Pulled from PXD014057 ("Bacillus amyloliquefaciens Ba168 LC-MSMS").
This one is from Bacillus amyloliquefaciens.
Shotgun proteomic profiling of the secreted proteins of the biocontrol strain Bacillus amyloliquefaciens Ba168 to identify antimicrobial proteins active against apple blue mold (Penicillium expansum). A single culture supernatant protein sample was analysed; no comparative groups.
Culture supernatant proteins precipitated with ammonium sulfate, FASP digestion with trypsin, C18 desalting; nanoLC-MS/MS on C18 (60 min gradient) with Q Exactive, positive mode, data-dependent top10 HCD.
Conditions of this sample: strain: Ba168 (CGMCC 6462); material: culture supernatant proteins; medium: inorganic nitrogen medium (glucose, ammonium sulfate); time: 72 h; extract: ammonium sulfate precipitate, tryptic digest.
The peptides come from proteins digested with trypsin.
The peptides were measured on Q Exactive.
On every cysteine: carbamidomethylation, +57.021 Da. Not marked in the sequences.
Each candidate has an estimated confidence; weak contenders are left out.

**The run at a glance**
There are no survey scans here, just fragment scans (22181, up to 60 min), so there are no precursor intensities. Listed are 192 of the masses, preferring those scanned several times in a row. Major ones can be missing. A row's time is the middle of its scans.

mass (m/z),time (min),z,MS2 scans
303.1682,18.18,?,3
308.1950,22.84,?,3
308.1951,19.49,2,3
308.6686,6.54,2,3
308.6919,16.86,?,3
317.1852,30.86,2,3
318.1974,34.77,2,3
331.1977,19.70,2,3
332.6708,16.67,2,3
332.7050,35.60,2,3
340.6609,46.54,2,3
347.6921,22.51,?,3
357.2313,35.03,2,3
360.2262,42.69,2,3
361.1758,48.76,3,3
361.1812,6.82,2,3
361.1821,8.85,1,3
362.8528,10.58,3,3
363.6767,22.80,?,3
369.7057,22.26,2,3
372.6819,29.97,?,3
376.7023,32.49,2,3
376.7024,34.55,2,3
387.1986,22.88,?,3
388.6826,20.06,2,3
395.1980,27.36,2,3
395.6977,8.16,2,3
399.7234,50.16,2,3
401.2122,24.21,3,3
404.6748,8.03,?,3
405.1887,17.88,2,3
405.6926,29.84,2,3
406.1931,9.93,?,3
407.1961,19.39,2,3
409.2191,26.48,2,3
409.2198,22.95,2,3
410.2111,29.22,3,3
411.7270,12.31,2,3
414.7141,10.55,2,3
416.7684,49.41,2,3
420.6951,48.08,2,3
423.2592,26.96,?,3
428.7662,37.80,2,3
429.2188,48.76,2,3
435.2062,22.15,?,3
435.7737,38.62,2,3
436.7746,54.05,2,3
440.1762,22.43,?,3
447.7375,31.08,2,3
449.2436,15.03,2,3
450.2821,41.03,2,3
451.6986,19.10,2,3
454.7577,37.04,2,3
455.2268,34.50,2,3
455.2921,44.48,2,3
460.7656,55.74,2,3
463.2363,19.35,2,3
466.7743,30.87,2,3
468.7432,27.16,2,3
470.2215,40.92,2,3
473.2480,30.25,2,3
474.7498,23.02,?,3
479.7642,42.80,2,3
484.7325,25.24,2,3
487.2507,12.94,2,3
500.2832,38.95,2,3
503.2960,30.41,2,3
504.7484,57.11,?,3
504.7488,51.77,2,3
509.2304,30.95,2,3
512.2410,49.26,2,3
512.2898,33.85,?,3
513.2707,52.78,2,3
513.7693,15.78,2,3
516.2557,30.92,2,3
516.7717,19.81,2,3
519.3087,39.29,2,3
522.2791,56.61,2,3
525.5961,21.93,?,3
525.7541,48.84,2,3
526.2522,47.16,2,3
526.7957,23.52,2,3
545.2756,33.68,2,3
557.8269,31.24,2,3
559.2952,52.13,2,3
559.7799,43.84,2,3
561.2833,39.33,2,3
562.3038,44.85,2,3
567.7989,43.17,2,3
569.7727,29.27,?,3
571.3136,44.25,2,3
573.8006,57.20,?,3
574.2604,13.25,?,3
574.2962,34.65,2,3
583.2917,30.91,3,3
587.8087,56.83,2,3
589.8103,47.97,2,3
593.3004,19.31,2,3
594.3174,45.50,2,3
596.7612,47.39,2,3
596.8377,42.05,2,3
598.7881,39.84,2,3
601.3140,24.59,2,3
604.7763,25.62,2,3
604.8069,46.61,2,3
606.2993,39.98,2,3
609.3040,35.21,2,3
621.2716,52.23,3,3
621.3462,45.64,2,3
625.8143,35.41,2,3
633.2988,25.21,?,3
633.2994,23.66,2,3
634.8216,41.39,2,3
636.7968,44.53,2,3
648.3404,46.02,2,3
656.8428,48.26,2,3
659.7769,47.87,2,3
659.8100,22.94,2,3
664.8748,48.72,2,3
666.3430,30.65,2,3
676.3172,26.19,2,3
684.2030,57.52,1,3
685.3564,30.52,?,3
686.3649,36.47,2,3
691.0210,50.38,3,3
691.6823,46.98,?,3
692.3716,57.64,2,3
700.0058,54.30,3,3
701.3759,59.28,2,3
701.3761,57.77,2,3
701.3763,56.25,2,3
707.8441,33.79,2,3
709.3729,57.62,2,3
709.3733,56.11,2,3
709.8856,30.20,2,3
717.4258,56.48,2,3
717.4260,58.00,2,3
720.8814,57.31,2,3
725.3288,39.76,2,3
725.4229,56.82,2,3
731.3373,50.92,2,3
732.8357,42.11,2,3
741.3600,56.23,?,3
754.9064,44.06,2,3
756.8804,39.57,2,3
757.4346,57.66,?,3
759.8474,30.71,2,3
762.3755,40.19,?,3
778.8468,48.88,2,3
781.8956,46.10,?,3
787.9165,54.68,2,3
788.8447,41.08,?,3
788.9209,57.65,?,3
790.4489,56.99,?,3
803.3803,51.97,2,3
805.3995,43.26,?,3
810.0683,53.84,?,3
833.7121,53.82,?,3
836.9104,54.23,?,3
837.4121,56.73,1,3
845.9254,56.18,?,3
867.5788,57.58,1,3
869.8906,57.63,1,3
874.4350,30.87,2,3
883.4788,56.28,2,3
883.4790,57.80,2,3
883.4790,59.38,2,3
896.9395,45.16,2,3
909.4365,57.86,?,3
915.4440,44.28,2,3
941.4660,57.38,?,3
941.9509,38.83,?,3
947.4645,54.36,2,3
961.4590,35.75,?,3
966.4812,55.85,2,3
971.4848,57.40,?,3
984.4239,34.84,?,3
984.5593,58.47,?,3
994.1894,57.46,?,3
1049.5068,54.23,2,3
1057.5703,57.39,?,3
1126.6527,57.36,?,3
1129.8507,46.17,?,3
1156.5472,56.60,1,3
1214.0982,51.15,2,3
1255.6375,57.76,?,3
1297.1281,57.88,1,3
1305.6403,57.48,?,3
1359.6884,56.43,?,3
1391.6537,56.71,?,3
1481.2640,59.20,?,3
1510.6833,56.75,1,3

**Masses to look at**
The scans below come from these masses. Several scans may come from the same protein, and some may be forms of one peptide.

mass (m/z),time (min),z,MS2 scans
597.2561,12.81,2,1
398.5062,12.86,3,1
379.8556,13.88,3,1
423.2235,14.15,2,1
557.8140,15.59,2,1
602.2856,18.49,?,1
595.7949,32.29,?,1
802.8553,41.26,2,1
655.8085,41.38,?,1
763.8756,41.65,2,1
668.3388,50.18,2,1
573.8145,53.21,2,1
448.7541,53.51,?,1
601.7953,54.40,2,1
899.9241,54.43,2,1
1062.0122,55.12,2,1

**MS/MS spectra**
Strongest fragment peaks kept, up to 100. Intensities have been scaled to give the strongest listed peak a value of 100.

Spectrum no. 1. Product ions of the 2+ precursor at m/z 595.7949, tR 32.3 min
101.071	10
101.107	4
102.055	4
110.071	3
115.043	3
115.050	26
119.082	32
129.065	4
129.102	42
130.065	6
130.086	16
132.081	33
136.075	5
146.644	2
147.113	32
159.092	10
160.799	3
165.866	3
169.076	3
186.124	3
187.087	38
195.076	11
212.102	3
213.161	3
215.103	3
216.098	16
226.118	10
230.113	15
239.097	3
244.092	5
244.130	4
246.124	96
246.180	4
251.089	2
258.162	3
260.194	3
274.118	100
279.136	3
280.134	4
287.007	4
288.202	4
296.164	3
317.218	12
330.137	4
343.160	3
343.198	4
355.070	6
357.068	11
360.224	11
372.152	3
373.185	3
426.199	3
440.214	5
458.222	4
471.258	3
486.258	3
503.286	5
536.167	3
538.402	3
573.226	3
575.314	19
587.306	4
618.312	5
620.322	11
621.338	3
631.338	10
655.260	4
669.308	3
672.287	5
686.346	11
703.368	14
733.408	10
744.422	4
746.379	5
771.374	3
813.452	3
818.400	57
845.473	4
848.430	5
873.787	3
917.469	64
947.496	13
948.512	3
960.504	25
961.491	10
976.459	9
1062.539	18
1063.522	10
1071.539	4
Top hit: SWVDQSQNVK (prob. 0.99)
From: Putative cytochrome P450 monooxygenase (difM, Q1RS51)
Peaks accounted for: 274.118 b2 | 246.124 a2 | 917.469 y8 | 818.400 y7 | 129.102 y1-H2O | 147.113 y1 | 575.314 y5 | 130.086 y1-NH3 | 216.098 internal-QS | 703.368 y6 | 360.224 y3 | 686.346 y6-NH3 | 101.071 Imm-Q | 159.092 Imm-W | 244.092 internal-DQ | 101.107 Imm-K | 343.198 y3-NH3 | 246.180 y2 | 215.103 internal-VD | 373.185 b3 | 471.258 y4-NH3 | 343.160 internal-VDQ

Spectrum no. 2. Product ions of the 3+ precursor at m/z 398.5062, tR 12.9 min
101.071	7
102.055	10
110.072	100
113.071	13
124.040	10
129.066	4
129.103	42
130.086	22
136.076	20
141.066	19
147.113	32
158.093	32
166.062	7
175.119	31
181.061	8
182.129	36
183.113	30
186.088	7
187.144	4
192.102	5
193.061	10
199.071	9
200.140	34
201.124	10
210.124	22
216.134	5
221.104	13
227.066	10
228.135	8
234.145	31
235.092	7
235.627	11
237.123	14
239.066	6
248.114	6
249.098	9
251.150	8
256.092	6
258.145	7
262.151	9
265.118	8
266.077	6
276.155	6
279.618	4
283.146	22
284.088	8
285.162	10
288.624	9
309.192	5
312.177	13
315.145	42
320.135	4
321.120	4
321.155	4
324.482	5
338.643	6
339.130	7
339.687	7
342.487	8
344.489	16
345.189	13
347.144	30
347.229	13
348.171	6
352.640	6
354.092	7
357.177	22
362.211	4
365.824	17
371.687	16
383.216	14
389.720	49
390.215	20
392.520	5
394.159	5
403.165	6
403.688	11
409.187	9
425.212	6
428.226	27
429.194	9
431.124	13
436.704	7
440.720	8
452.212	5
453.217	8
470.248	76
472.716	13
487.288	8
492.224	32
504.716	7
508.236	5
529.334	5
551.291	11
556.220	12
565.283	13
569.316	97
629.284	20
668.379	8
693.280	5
Top hit: NASDIHM(+15.99)M(+15.99)SR (prob. 0.99)
From: Alpha-acetolactate decarboxylase (alsD, M9TJ00)
Peaks accounted for: 110.072 Imm-H | 315.145 y5-CH4SO²⁺ | 158.093 a2 | 492.224 y4-CH4SO | 175.119 y1 | 347.144 y5²⁺ | 629.284 y5-CH4SO | 371.687 y6-CH4SO²⁺ | 472.716 y8-CH4SO²⁺ | 345.189 y3-CH4SO | 556.220 y4 | 403.688 y6²⁺ | 262.151 y2 | 409.187 y3 | 186.088 b2 | 504.716 y8²⁺ | 256.092 b3-NH3 | 693.280 y5

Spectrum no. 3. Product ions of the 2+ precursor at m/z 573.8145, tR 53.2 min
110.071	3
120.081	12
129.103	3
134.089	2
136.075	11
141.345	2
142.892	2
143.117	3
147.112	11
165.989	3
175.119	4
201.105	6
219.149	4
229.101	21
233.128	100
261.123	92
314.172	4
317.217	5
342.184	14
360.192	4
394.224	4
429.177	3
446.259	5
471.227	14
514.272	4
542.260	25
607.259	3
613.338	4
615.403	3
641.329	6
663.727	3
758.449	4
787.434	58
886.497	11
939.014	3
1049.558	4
Top hit: PYVPMIEAVK (prob. 0.99)
From: Alpha-acetolactate decarboxylase (alsD, M9TJ00)
Peaks accounted for: 233.128 a2 | 261.123 b2 | 787.434 y7 | 542.260 internal-PMIEA | 229.101 internal-PM | 342.184 b3-H2O | 471.227 internal-PMIE | 136.075 Imm-Y | 886.497 y8 | 147.112 y1 | 641.329 internal-PMIEAV | 201.105 internal-PM-CO | 317.217 y3 | 446.259 y4 | 360.192 b3 | 394.224 y7²⁺ | 1049.558 y9 | 314.172 internal-IEA | 129.103 y1-H2O

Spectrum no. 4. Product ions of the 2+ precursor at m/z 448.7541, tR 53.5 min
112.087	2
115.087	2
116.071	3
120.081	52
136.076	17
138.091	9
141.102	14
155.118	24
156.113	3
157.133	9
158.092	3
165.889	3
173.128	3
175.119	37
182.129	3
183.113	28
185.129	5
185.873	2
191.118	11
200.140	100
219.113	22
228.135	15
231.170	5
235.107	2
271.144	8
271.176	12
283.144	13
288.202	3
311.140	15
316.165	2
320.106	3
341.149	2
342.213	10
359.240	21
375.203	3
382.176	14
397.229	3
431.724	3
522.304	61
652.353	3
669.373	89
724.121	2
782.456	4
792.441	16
Top hit: NLFYAIR (prob. 0.99)
From: Alpha-acetolactate decarboxylase (alsD, M9TJ00)
Peaks accounted for: 200.140 a2 | 669.373 y5 | 522.304 y4 | 120.081 Imm-F | 175.119 y1 | 359.240 y3 | 136.076 Imm-Y | 311.140 internal-FY | 228.135 b2 | 382.176 internal-FYA | 283.144 internal-FY-CO | 271.176 y2-NH3 | 342.213 y3-NH3 | 157.133 internal-AI-CO | 185.129 internal-AI | 782.456 y6 | 288.202 y2 | 375.203 b3 | 158.092 y1-NH3 | 235.107 internal-YA | 112.087 Imm-R-NH3

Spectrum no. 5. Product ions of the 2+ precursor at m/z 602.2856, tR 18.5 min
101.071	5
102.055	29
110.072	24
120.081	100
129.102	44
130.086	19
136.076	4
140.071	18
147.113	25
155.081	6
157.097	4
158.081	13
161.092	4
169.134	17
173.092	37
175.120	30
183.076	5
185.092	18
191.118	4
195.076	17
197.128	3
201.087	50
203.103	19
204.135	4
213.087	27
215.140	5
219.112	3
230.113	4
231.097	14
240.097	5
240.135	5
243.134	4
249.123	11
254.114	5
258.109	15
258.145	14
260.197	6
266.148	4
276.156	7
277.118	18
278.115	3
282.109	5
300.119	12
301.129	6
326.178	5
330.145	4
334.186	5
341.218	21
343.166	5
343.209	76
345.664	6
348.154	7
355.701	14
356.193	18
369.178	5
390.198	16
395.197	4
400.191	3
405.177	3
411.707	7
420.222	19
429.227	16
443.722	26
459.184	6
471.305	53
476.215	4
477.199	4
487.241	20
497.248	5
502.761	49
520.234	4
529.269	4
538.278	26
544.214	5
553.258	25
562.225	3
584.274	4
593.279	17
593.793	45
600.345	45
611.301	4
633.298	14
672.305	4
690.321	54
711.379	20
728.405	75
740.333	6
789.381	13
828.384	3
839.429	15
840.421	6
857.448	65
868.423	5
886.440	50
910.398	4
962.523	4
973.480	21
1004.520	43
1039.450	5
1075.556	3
Top hit: ETSPVHYNEK (prob. 0.99)
From: Putative cytochrome P450 monooxygenase (difM, Q1RS51)
Peaks accounted for: 690.321 y5 | 886.440 y7 | 129.102 y1-H2O | 102.055 a1 | 213.087 b2-H2O | 443.722 y7²⁺ | 553.258 y4 | 147.113 y1 | 110.072 Imm-H | 973.480 y8 | 487.241 y8²⁺ | 130.086 y1-NH3 | 203.103 a2 | 593.279 prec-H2O²⁺ | 390.198 y3 | 258.145 y2-H2O | 231.097 b2 | 633.298 b6-H2O | 789.381 y6 | 300.119 b3-H2O | 276.156 y2 | 345.664 y5²⁺ | 740.333 internal-PVHYNE | 497.248 internal-PVHY | 868.423 y7-H2O | 544.214 internal-HYNE | 1039.450 b9-H2O | 334.186 internal-PVH | 395.197 y6²⁺ | 910.398 b8-H2O | 136.076 Imm-Y | 672.305 y5-H2O | 520.234 b9-H2O²⁺

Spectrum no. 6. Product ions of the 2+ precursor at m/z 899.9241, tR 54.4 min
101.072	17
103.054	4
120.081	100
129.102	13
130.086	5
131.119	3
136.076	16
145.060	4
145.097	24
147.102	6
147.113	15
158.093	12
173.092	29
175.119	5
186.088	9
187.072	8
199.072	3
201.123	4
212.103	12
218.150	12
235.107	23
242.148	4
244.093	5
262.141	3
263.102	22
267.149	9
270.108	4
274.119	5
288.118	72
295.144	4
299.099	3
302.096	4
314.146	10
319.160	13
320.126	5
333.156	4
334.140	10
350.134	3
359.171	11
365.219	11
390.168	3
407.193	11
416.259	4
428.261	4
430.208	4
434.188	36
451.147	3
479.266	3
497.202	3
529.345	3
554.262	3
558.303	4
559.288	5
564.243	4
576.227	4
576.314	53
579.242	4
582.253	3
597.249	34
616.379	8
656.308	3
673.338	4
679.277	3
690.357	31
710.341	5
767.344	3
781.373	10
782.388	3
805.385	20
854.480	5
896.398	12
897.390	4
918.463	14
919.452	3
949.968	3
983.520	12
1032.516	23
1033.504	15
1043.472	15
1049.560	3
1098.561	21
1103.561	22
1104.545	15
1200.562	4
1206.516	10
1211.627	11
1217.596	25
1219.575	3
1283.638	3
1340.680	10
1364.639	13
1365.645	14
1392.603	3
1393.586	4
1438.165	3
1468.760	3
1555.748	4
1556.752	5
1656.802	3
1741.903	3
Top hit: TADFFNANLDNPNFAK (prob. 0.99)
From: Alpha-acetolactate decarboxylase (alsD, M9TJ00)
Peaks accounted for: 120.081 Imm-F | 288.118 b3 | 576.314 y5 | 690.357 y6 | 173.092 b2 | 1217.596 y11 | 145.097 a2 | 235.107 internal-DF-CO | 1032.516 y9 | 263.102 internal-DF | 1103.561 y10 | 805.385 y7 | 147.113 y1 | 1365.645 y12 isotope | 918.463 y8 | 1364.639 y12 | 129.102 y1-H2O | 212.103 internal-NP | 158.093 internal-NA-CO | 218.150 y2 | 365.219 y3 | 359.171 internal-PNF | 1206.516 b11-NH3 | 334.140 internal-ADF | 186.088 internal-NA | 267.149 internal-FF-CO | 187.072 internal-AD | 130.086 y1-NH3 | 559.288 y5-NH3 | 270.108 b3-H2O | 295.144 internal-FF | 201.123 y2-NH3 | 564.243 b5-H2O | 1200.562 y11-NH3 | 333.156 internal-FNA | 673.338 y6-NH3 | 430.208 internal-PNFA | 679.277 b6-NH3 | 582.253 b5 | 479.266 y4 | 554.262 a5 | 767.344 b7

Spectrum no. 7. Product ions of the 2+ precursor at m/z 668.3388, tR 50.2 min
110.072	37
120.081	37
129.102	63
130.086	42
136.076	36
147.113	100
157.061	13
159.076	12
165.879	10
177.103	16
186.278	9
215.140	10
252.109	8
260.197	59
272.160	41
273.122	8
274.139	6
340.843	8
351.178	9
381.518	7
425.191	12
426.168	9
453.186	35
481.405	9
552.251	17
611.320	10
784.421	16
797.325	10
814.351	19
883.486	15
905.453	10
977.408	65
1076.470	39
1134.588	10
Top hit: NSGGHVFDYVIK (prob. 0.99)
From: Alpha-acetolactate decarboxylase (alsD, M9TJ00)
Peaks accounted for: 147.113 y1 | 977.408 b9 | 129.102 y1-H2O | 260.197 y2 | 130.086 y1-NH3 | 1076.470 b10 | 120.081 Imm-F | 110.072 Imm-H | 136.076 Imm-Y | 453.186 b5 | 814.351 b8 | 552.251 b6 | 784.421 y6 | 883.486 y7 | 425.191 a5 | 797.325 b8-NH3 | 1134.588 y10 | 611.320 y11²⁺ | 426.168 internal-FDY | 351.178 internal-GGHV | 252.109 internal-GGH

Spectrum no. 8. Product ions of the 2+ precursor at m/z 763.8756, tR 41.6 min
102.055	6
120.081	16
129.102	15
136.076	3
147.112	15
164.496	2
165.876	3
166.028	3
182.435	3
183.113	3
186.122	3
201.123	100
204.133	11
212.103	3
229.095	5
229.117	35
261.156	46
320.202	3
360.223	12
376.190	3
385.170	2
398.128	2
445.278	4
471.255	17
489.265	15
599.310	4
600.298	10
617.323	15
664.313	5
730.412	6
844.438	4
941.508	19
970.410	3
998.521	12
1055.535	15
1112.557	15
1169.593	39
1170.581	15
Top hit: DLEGGGGPNLQEVGGK (prob. 0.99)
From: Cytochrome C (BKP66_08200, A0AAP7N9Y0)
Peaks accounted for: 201.123 a2 | 261.156 y3 | 1169.593 y13 | 229.117 b2 | 941.508 y9 | 471.255 y9²⁺ | 1112.557 y12 | 489.265 y5 | 147.112 y1 | 1055.535 y11 | 617.323 y6 | 129.102 y1-H2O | 360.223 y4 | 998.521 y10 | 204.133 y2 | 600.298 y6-NH3 | 730.412 y7 | 102.055 Imm-E | 599.310 y6-H2O | 212.103 internal-PN | 186.122 y2-H2O

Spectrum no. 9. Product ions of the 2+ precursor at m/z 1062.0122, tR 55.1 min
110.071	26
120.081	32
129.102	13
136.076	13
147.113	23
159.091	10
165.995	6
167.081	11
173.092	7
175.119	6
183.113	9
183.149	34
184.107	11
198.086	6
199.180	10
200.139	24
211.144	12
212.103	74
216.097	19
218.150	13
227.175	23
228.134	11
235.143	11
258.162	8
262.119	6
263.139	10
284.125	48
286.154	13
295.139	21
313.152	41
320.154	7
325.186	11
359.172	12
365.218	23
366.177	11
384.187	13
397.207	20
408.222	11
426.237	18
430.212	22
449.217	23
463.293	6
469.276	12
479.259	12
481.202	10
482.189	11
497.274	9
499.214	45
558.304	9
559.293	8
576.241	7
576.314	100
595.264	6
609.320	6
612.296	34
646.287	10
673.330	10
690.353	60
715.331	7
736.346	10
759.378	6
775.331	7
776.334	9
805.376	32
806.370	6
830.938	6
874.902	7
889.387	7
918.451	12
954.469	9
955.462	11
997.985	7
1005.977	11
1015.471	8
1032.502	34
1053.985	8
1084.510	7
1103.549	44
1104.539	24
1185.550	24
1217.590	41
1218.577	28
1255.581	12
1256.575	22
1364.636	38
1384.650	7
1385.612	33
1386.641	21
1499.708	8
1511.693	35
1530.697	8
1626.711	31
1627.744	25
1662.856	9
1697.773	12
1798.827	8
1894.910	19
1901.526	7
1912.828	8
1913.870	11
Against scan 6, the neutral mass is about 324.18 Da heavier. The peaks in common include scan 6's y5, y6, y7, y8, y9, y10, y11 and y12. Shifted by that mass: scan 6's b2 to 497.274 (b5 here), b3 to 612.296 (b6 here).
Top hit: LPNTADFFNANLDNPNFAK (prob. 0.99)
From: Alpha-acetolactate decarboxylase (alsD, M9TJ00)
Peaks accounted for: 576.314 y5 | 690.353 y6 | 499.214 internal-PNTAD | 1103.549 y10 | 313.152 internal-PNT | 1217.590 y11 | 1364.636 y12 | 612.296 b6 | 1032.502 y9 | 183.149 a2 | 120.081 Imm-F | 805.376 y7 | 1627.744 b15-NH3 | 200.139 y2-H2O | 365.218 y3 | 147.113 y1 | 295.139 internal-PNT-H2O | 426.237 b4 | 384.187 internal-PNTA | 218.150 y2 | 129.102 y1-H2O | 469.276 a5 | 359.172 internal-PNF | 211.144 b2 | 1697.773 y15 | 918.451 y8 | 479.259 y4 | 408.222 b4-H2O | 325.186 b3 | 673.330 y6-NH3 | 497.274 b5 | 559.293 y5-NH3 | 1530.697 b14-NH3 | 1798.827 y16 | 1015.471 y9-NH3 | 595.264 b6-NH3 | 759.378 b7

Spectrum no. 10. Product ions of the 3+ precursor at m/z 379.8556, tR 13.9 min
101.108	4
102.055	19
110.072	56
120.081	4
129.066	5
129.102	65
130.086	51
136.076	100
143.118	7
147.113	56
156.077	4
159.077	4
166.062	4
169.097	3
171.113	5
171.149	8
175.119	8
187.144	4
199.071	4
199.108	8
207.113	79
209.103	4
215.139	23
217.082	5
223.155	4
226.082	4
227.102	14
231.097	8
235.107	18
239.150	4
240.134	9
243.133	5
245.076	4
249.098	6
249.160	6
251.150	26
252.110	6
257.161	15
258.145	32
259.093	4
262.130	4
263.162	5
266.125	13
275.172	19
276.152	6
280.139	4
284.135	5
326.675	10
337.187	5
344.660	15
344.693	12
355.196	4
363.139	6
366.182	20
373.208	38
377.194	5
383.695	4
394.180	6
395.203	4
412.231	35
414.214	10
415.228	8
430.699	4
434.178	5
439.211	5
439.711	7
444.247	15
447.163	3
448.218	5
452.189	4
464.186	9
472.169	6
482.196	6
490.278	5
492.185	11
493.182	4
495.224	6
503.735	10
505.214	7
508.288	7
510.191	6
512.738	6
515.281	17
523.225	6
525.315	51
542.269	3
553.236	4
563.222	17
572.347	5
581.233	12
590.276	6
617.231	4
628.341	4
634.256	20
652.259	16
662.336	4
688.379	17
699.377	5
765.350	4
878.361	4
Top hit: LEENHAAPEK (prob. 0.99)
From: Acryloyl-CoA reductase (PV946_14955, A0AAP3YGS3)
Peaks accounted for: 129.102 y1-H2O | 110.072 Imm-H | 147.113 y1 | 130.086 y1-NH3 | 373.208 y3 | 258.145 y5²⁺ | 215.139 a2 | 102.055 Imm-E | 515.281 y5 | 444.247 y4 | 503.735 y9-H2O²⁺ | 326.675 y6²⁺ | 240.134 internal-AAP | 512.738 y9²⁺ | 510.191 internal-EENH | 276.152 y2 | 394.180 internal-NHAA | 377.194 internal-HAAP | 243.133 b2 | 439.211 y8-H2O²⁺ | 448.218 y8²⁺ | 355.196 y3-H2O | 383.695 y7²⁺ | 765.350 b7 | 452.189 internal-ENHA | 280.139 internal-HAA | 101.108 Imm-K

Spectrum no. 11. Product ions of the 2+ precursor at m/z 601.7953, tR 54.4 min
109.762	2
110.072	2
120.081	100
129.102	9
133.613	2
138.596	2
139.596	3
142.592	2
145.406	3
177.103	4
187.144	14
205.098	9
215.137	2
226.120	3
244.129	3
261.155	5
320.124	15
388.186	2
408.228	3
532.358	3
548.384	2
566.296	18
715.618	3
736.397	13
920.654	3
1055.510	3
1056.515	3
Top hit: FGDFGIGTFNK (prob. 0.99)
From: Alpha-acetolactate decarboxylase (alsD, M9TJ00)
Peaks accounted for: 120.081 Imm-F | 566.296 y5 | 320.124 b3 | 736.397 y7 | 205.098 b2 | 129.102 y1-H2O | 261.155 y2 | 177.103 a2 | 1056.515 y10 isotope | 244.129 y2-NH3 | 1055.510 y10 | 408.228 y3

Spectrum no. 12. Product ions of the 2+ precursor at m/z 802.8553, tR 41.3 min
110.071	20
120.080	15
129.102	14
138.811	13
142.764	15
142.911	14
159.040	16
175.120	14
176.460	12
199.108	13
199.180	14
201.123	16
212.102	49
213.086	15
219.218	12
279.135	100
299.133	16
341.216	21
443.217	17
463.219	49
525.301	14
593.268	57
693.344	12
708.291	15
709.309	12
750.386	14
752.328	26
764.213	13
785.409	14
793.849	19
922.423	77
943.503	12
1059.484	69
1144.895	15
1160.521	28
Top hit: TPDMTHTIDGEMTR (prob. 0.99)
From: Alpha-acetolactate decarboxylase (alsD, M9TJ00)
Peaks accounted for: 922.423 y8 | 1059.484 y9 | 593.268 y5 | 1160.521 y10 | 752.328 y13²⁺ | 110.071 Imm-H | 793.849 prec-H2O²⁺ | 708.291 y6 | 175.120 y1 | 199.108 b2

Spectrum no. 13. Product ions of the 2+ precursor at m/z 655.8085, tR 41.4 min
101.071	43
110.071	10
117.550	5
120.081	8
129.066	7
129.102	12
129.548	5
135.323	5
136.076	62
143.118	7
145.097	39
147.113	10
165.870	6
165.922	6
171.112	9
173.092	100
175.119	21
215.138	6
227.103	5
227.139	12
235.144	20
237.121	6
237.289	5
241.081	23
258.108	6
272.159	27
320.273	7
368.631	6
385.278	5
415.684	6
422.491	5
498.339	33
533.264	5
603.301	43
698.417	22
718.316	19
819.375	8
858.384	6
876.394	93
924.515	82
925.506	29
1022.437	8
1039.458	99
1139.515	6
Top hit: TAVYGTDANWGR (prob. 0.99)
From: Arginine biosynthesis bifunctional protein ArgJ (argJ, Q9ZJ14)
Peaks accounted for: 173.092 b2 | 1039.458 y9 | 876.394 y8 | 136.076 Imm-Y | 603.301 y5 | 145.097 a2 | 272.159 b3 | 175.119 y1 | 718.316 y6 | 171.112 internal-AV | 819.375 y7 | 1022.437 y9-NH3 | 143.118 internal-AV-CO | 858.384 y8-H2O

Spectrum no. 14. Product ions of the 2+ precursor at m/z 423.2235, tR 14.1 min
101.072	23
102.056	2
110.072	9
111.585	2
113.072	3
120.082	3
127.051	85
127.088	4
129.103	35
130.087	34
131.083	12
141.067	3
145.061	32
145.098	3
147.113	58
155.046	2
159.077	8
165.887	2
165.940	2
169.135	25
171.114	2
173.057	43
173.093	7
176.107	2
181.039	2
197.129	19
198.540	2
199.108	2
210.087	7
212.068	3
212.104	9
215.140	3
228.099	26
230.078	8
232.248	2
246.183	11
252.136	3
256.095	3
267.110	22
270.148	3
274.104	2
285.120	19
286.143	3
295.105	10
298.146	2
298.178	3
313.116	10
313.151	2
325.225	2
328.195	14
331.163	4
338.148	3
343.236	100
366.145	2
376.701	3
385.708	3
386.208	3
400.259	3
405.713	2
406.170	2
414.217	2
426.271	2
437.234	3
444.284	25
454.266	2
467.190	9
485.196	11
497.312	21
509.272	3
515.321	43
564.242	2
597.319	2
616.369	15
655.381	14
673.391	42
Top hit: GDGTATPVK (prob. 0.99)
From: Alpha-acetolactate decarboxylase (alsD, M9TJ00)
Peaks accounted for: 343.236 y3 | 147.113 y1 | 173.057 b2 | 515.321 y5 | 673.391 y7 | 129.103 y1-H2O | 130.087 y1-NH3 | 145.061 a2 | 169.135 internal-PV-CO | 444.284 y4 | 497.312 y5-H2O | 197.129 internal-PV | 616.369 y6 | 655.381 y7-H2O | 328.195 y7-H2O²⁺ | 131.083 internal-GT-CO | 246.183 y2 | 313.116 b4-H2O | 230.078 b3 | 159.077 internal-GT | 173.093 internal-TA | 331.163 internal-GTAT | 298.178 internal-TPV | 256.095 internal-DGT-H2O | 212.068 b3-H2O | 252.136 internal-ATP-H2O | 145.098 internal-TA-CO | 141.067 internal-GT-H2O | 385.708 y8-H2O²⁺ | 270.148 internal-ATP | 199.108 internal-TP | 426.271 y4-H2O | 414.217 prec-H2O²⁺ | 171.114 internal-TP-CO | 155.046 b2-H2O | 325.225 y3-H2O | 274.104 internal-DGT

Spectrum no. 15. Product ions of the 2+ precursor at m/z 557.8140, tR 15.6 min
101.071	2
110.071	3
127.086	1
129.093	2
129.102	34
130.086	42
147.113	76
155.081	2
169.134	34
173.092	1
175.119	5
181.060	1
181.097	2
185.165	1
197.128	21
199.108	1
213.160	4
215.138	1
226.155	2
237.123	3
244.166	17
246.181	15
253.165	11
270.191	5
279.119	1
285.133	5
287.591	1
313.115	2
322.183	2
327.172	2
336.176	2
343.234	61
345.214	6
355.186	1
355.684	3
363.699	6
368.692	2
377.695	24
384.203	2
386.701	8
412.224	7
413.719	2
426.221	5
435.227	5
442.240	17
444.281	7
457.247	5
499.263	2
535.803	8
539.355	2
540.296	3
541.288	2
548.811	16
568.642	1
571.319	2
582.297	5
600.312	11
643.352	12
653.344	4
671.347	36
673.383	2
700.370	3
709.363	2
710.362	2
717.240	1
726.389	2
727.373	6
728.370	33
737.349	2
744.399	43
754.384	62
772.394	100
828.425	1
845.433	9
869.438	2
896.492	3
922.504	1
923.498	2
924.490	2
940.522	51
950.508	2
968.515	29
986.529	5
Against scan 14, the neutral mass is about 269.18 Da heavier. The peaks in common include scan 14's y1, y2, y3, y4 and y7. Moved by the same mass: scan 14's b2 to 442.240 (b4 here), b3 to 499.263 (b5 here).
Top hit: LRGDGTATPVK (prob. 0.99)
From: Alpha-acetolactate decarboxylase (alsD, M9TJ00)
Peaks accounted for: 772.394 b8 | 147.113 y1 | 754.384 b8-H2O | 343.234 y3 | 940.522 a10 | 744.399 a8 | 130.086 y1-NH3 | 671.347 b7 | 169.134 internal-PV-CO | 129.102 y1-H2O | 968.515 b10 | 377.695 b8-H2O²⁺ | 197.128 internal-PV | 442.240 b4 | 548.811 prec-H2O²⁺ | 246.181 y2 | 643.352 a7 | 600.312 b6 | 253.165 b2-NH3 | 845.433 y9 | 386.701 b8²⁺ | 444.281 y4 | 582.297 b6-H2O | 270.191 b2 | 435.227 b9²⁺ | 426.221 b9-H2O²⁺ | 673.383 y7 | 155.081 internal-TA-H2O | 336.176 b7²⁺ | 950.508 b10-H2O | 327.172 b7-H2O²⁺ | 869.438 b9 | 499.263 b5 | 181.097 internal-TP-H2O | 173.092 internal-TA | 199.108 internal-TP

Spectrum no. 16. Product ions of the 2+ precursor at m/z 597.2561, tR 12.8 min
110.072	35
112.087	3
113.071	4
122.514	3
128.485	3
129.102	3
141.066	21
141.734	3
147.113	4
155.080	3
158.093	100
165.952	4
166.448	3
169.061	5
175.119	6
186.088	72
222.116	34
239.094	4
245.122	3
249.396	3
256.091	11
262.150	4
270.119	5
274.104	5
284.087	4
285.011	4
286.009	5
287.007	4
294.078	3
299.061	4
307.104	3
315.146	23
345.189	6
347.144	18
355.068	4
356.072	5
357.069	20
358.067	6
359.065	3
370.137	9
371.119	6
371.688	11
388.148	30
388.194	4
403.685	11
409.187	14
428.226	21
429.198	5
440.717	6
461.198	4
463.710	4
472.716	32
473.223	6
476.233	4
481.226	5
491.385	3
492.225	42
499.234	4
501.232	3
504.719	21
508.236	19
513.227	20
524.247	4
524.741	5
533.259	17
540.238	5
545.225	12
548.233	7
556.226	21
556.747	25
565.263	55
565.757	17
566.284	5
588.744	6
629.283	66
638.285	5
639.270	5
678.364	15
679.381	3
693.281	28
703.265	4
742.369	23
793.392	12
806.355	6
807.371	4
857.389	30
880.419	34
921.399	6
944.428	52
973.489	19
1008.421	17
The same neutral mass as scan 2, in a different charge state and at about the same time. Recurring here: that scan's y1, y2, y3, y4, y5, y5²⁺, y6²⁺ and y8²⁺.
Top hit: NASDIHM(+15.99)M(+15.99)SR (prob. 0.99)
From: Alpha-acetolactate decarboxylase (alsD, M9TJ00)
Peaks accounted for: 158.093 a2 | 186.088 b2 | 629.283 y5-CH4SO | 944.428 y8-CH4SO | 492.225 y4-CH4SO | 110.072 Imm-H | 472.716 y8-CH4SO²⁺ | 857.389 y7-CH4SO | 388.148 b4 | 693.281 y5 | 742.369 y6-CH4SO | 315.146 y5-CH4SO²⁺ | 504.719 y8²⁺ | 556.226 y4 | 508.236 y9-CH4SO²⁺ | 347.144 y5²⁺ | 1008.421 y8 | 409.187 y3 | 545.225 internal-IHM(+15.99)M(+15.99) | 403.685 y6²⁺ | 371.688 y6-CH4SO²⁺ | 256.091 b3-NH3 | 370.137 b4-H2O | 588.744 prec-NH3²⁺ | 921.399 y7 | 175.119 y1 | 371.119 b4-NH3 | 806.355 y6 | 345.189 y3-CH4SO | 429.198 y7-CH4SO²⁺ | 274.104 internal-ASD | 638.285 b6 | 540.238 y9²⁺ | 169.061 b2-NH3 | 461.198 y7²⁺ | 262.150 y2 | 112.087 Imm-R-NH3 | 501.232 b5 | 245.122 a3

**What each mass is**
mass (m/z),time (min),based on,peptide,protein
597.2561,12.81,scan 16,NASDIHM(+15.99)M(+15.99)SR,alsD
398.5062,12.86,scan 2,NASDIHM(+15.99)M(+15.99)SR,alsD
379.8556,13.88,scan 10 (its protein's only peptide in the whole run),LEENHAAPEK,Acryloyl-CoA reductase (A0AAP3YGS3) (rests on one peptide)
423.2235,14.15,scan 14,GDGTATPVK,alsD
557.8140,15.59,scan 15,LRGDGTATPVK,alsD
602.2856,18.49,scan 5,ETSPVHYNEK,difM
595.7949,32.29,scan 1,SWVDQSQNVK,difM
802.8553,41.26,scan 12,TPDMTHTIDGEMTR,alsD
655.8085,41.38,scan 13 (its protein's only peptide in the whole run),TAVYGTDANWGR,argJ (rests on one peptide)
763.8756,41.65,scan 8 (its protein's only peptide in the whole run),DLEGGGGPNLQEVGGK,Cytochrome C (A0AAP7N9Y0) (rests on one peptide)
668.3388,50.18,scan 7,NSGGHVFDYVIK,alsD
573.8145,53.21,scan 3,PYVPMIEAVK,alsD
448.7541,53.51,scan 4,NLFYAIR,alsD
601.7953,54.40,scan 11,FGDFGIGTFNK,alsD
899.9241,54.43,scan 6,TADFFNANLDNPNFAK,alsD
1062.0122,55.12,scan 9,LPNTADFFNANLDNPNFAK,alsD

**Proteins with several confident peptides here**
- Scans 1 and 5: 2 peptides of Putative cytochrome P450 monooxygenase (difM, Q1RS51). These scans cover residues 23-32 and 157-166 of its 386 residues.
- Scans 2, 3, 4, 6, 7, 9, 11, 12, 14, 15 and 16: 10 peptides of Alpha-acetolactate decarboxylase (alsD, M9TJ00). These scans cover residues 3-12, 48-58, 73-83, 97-110, 125-131, 150-159, 200-211 and 227-245 of its 255 residues.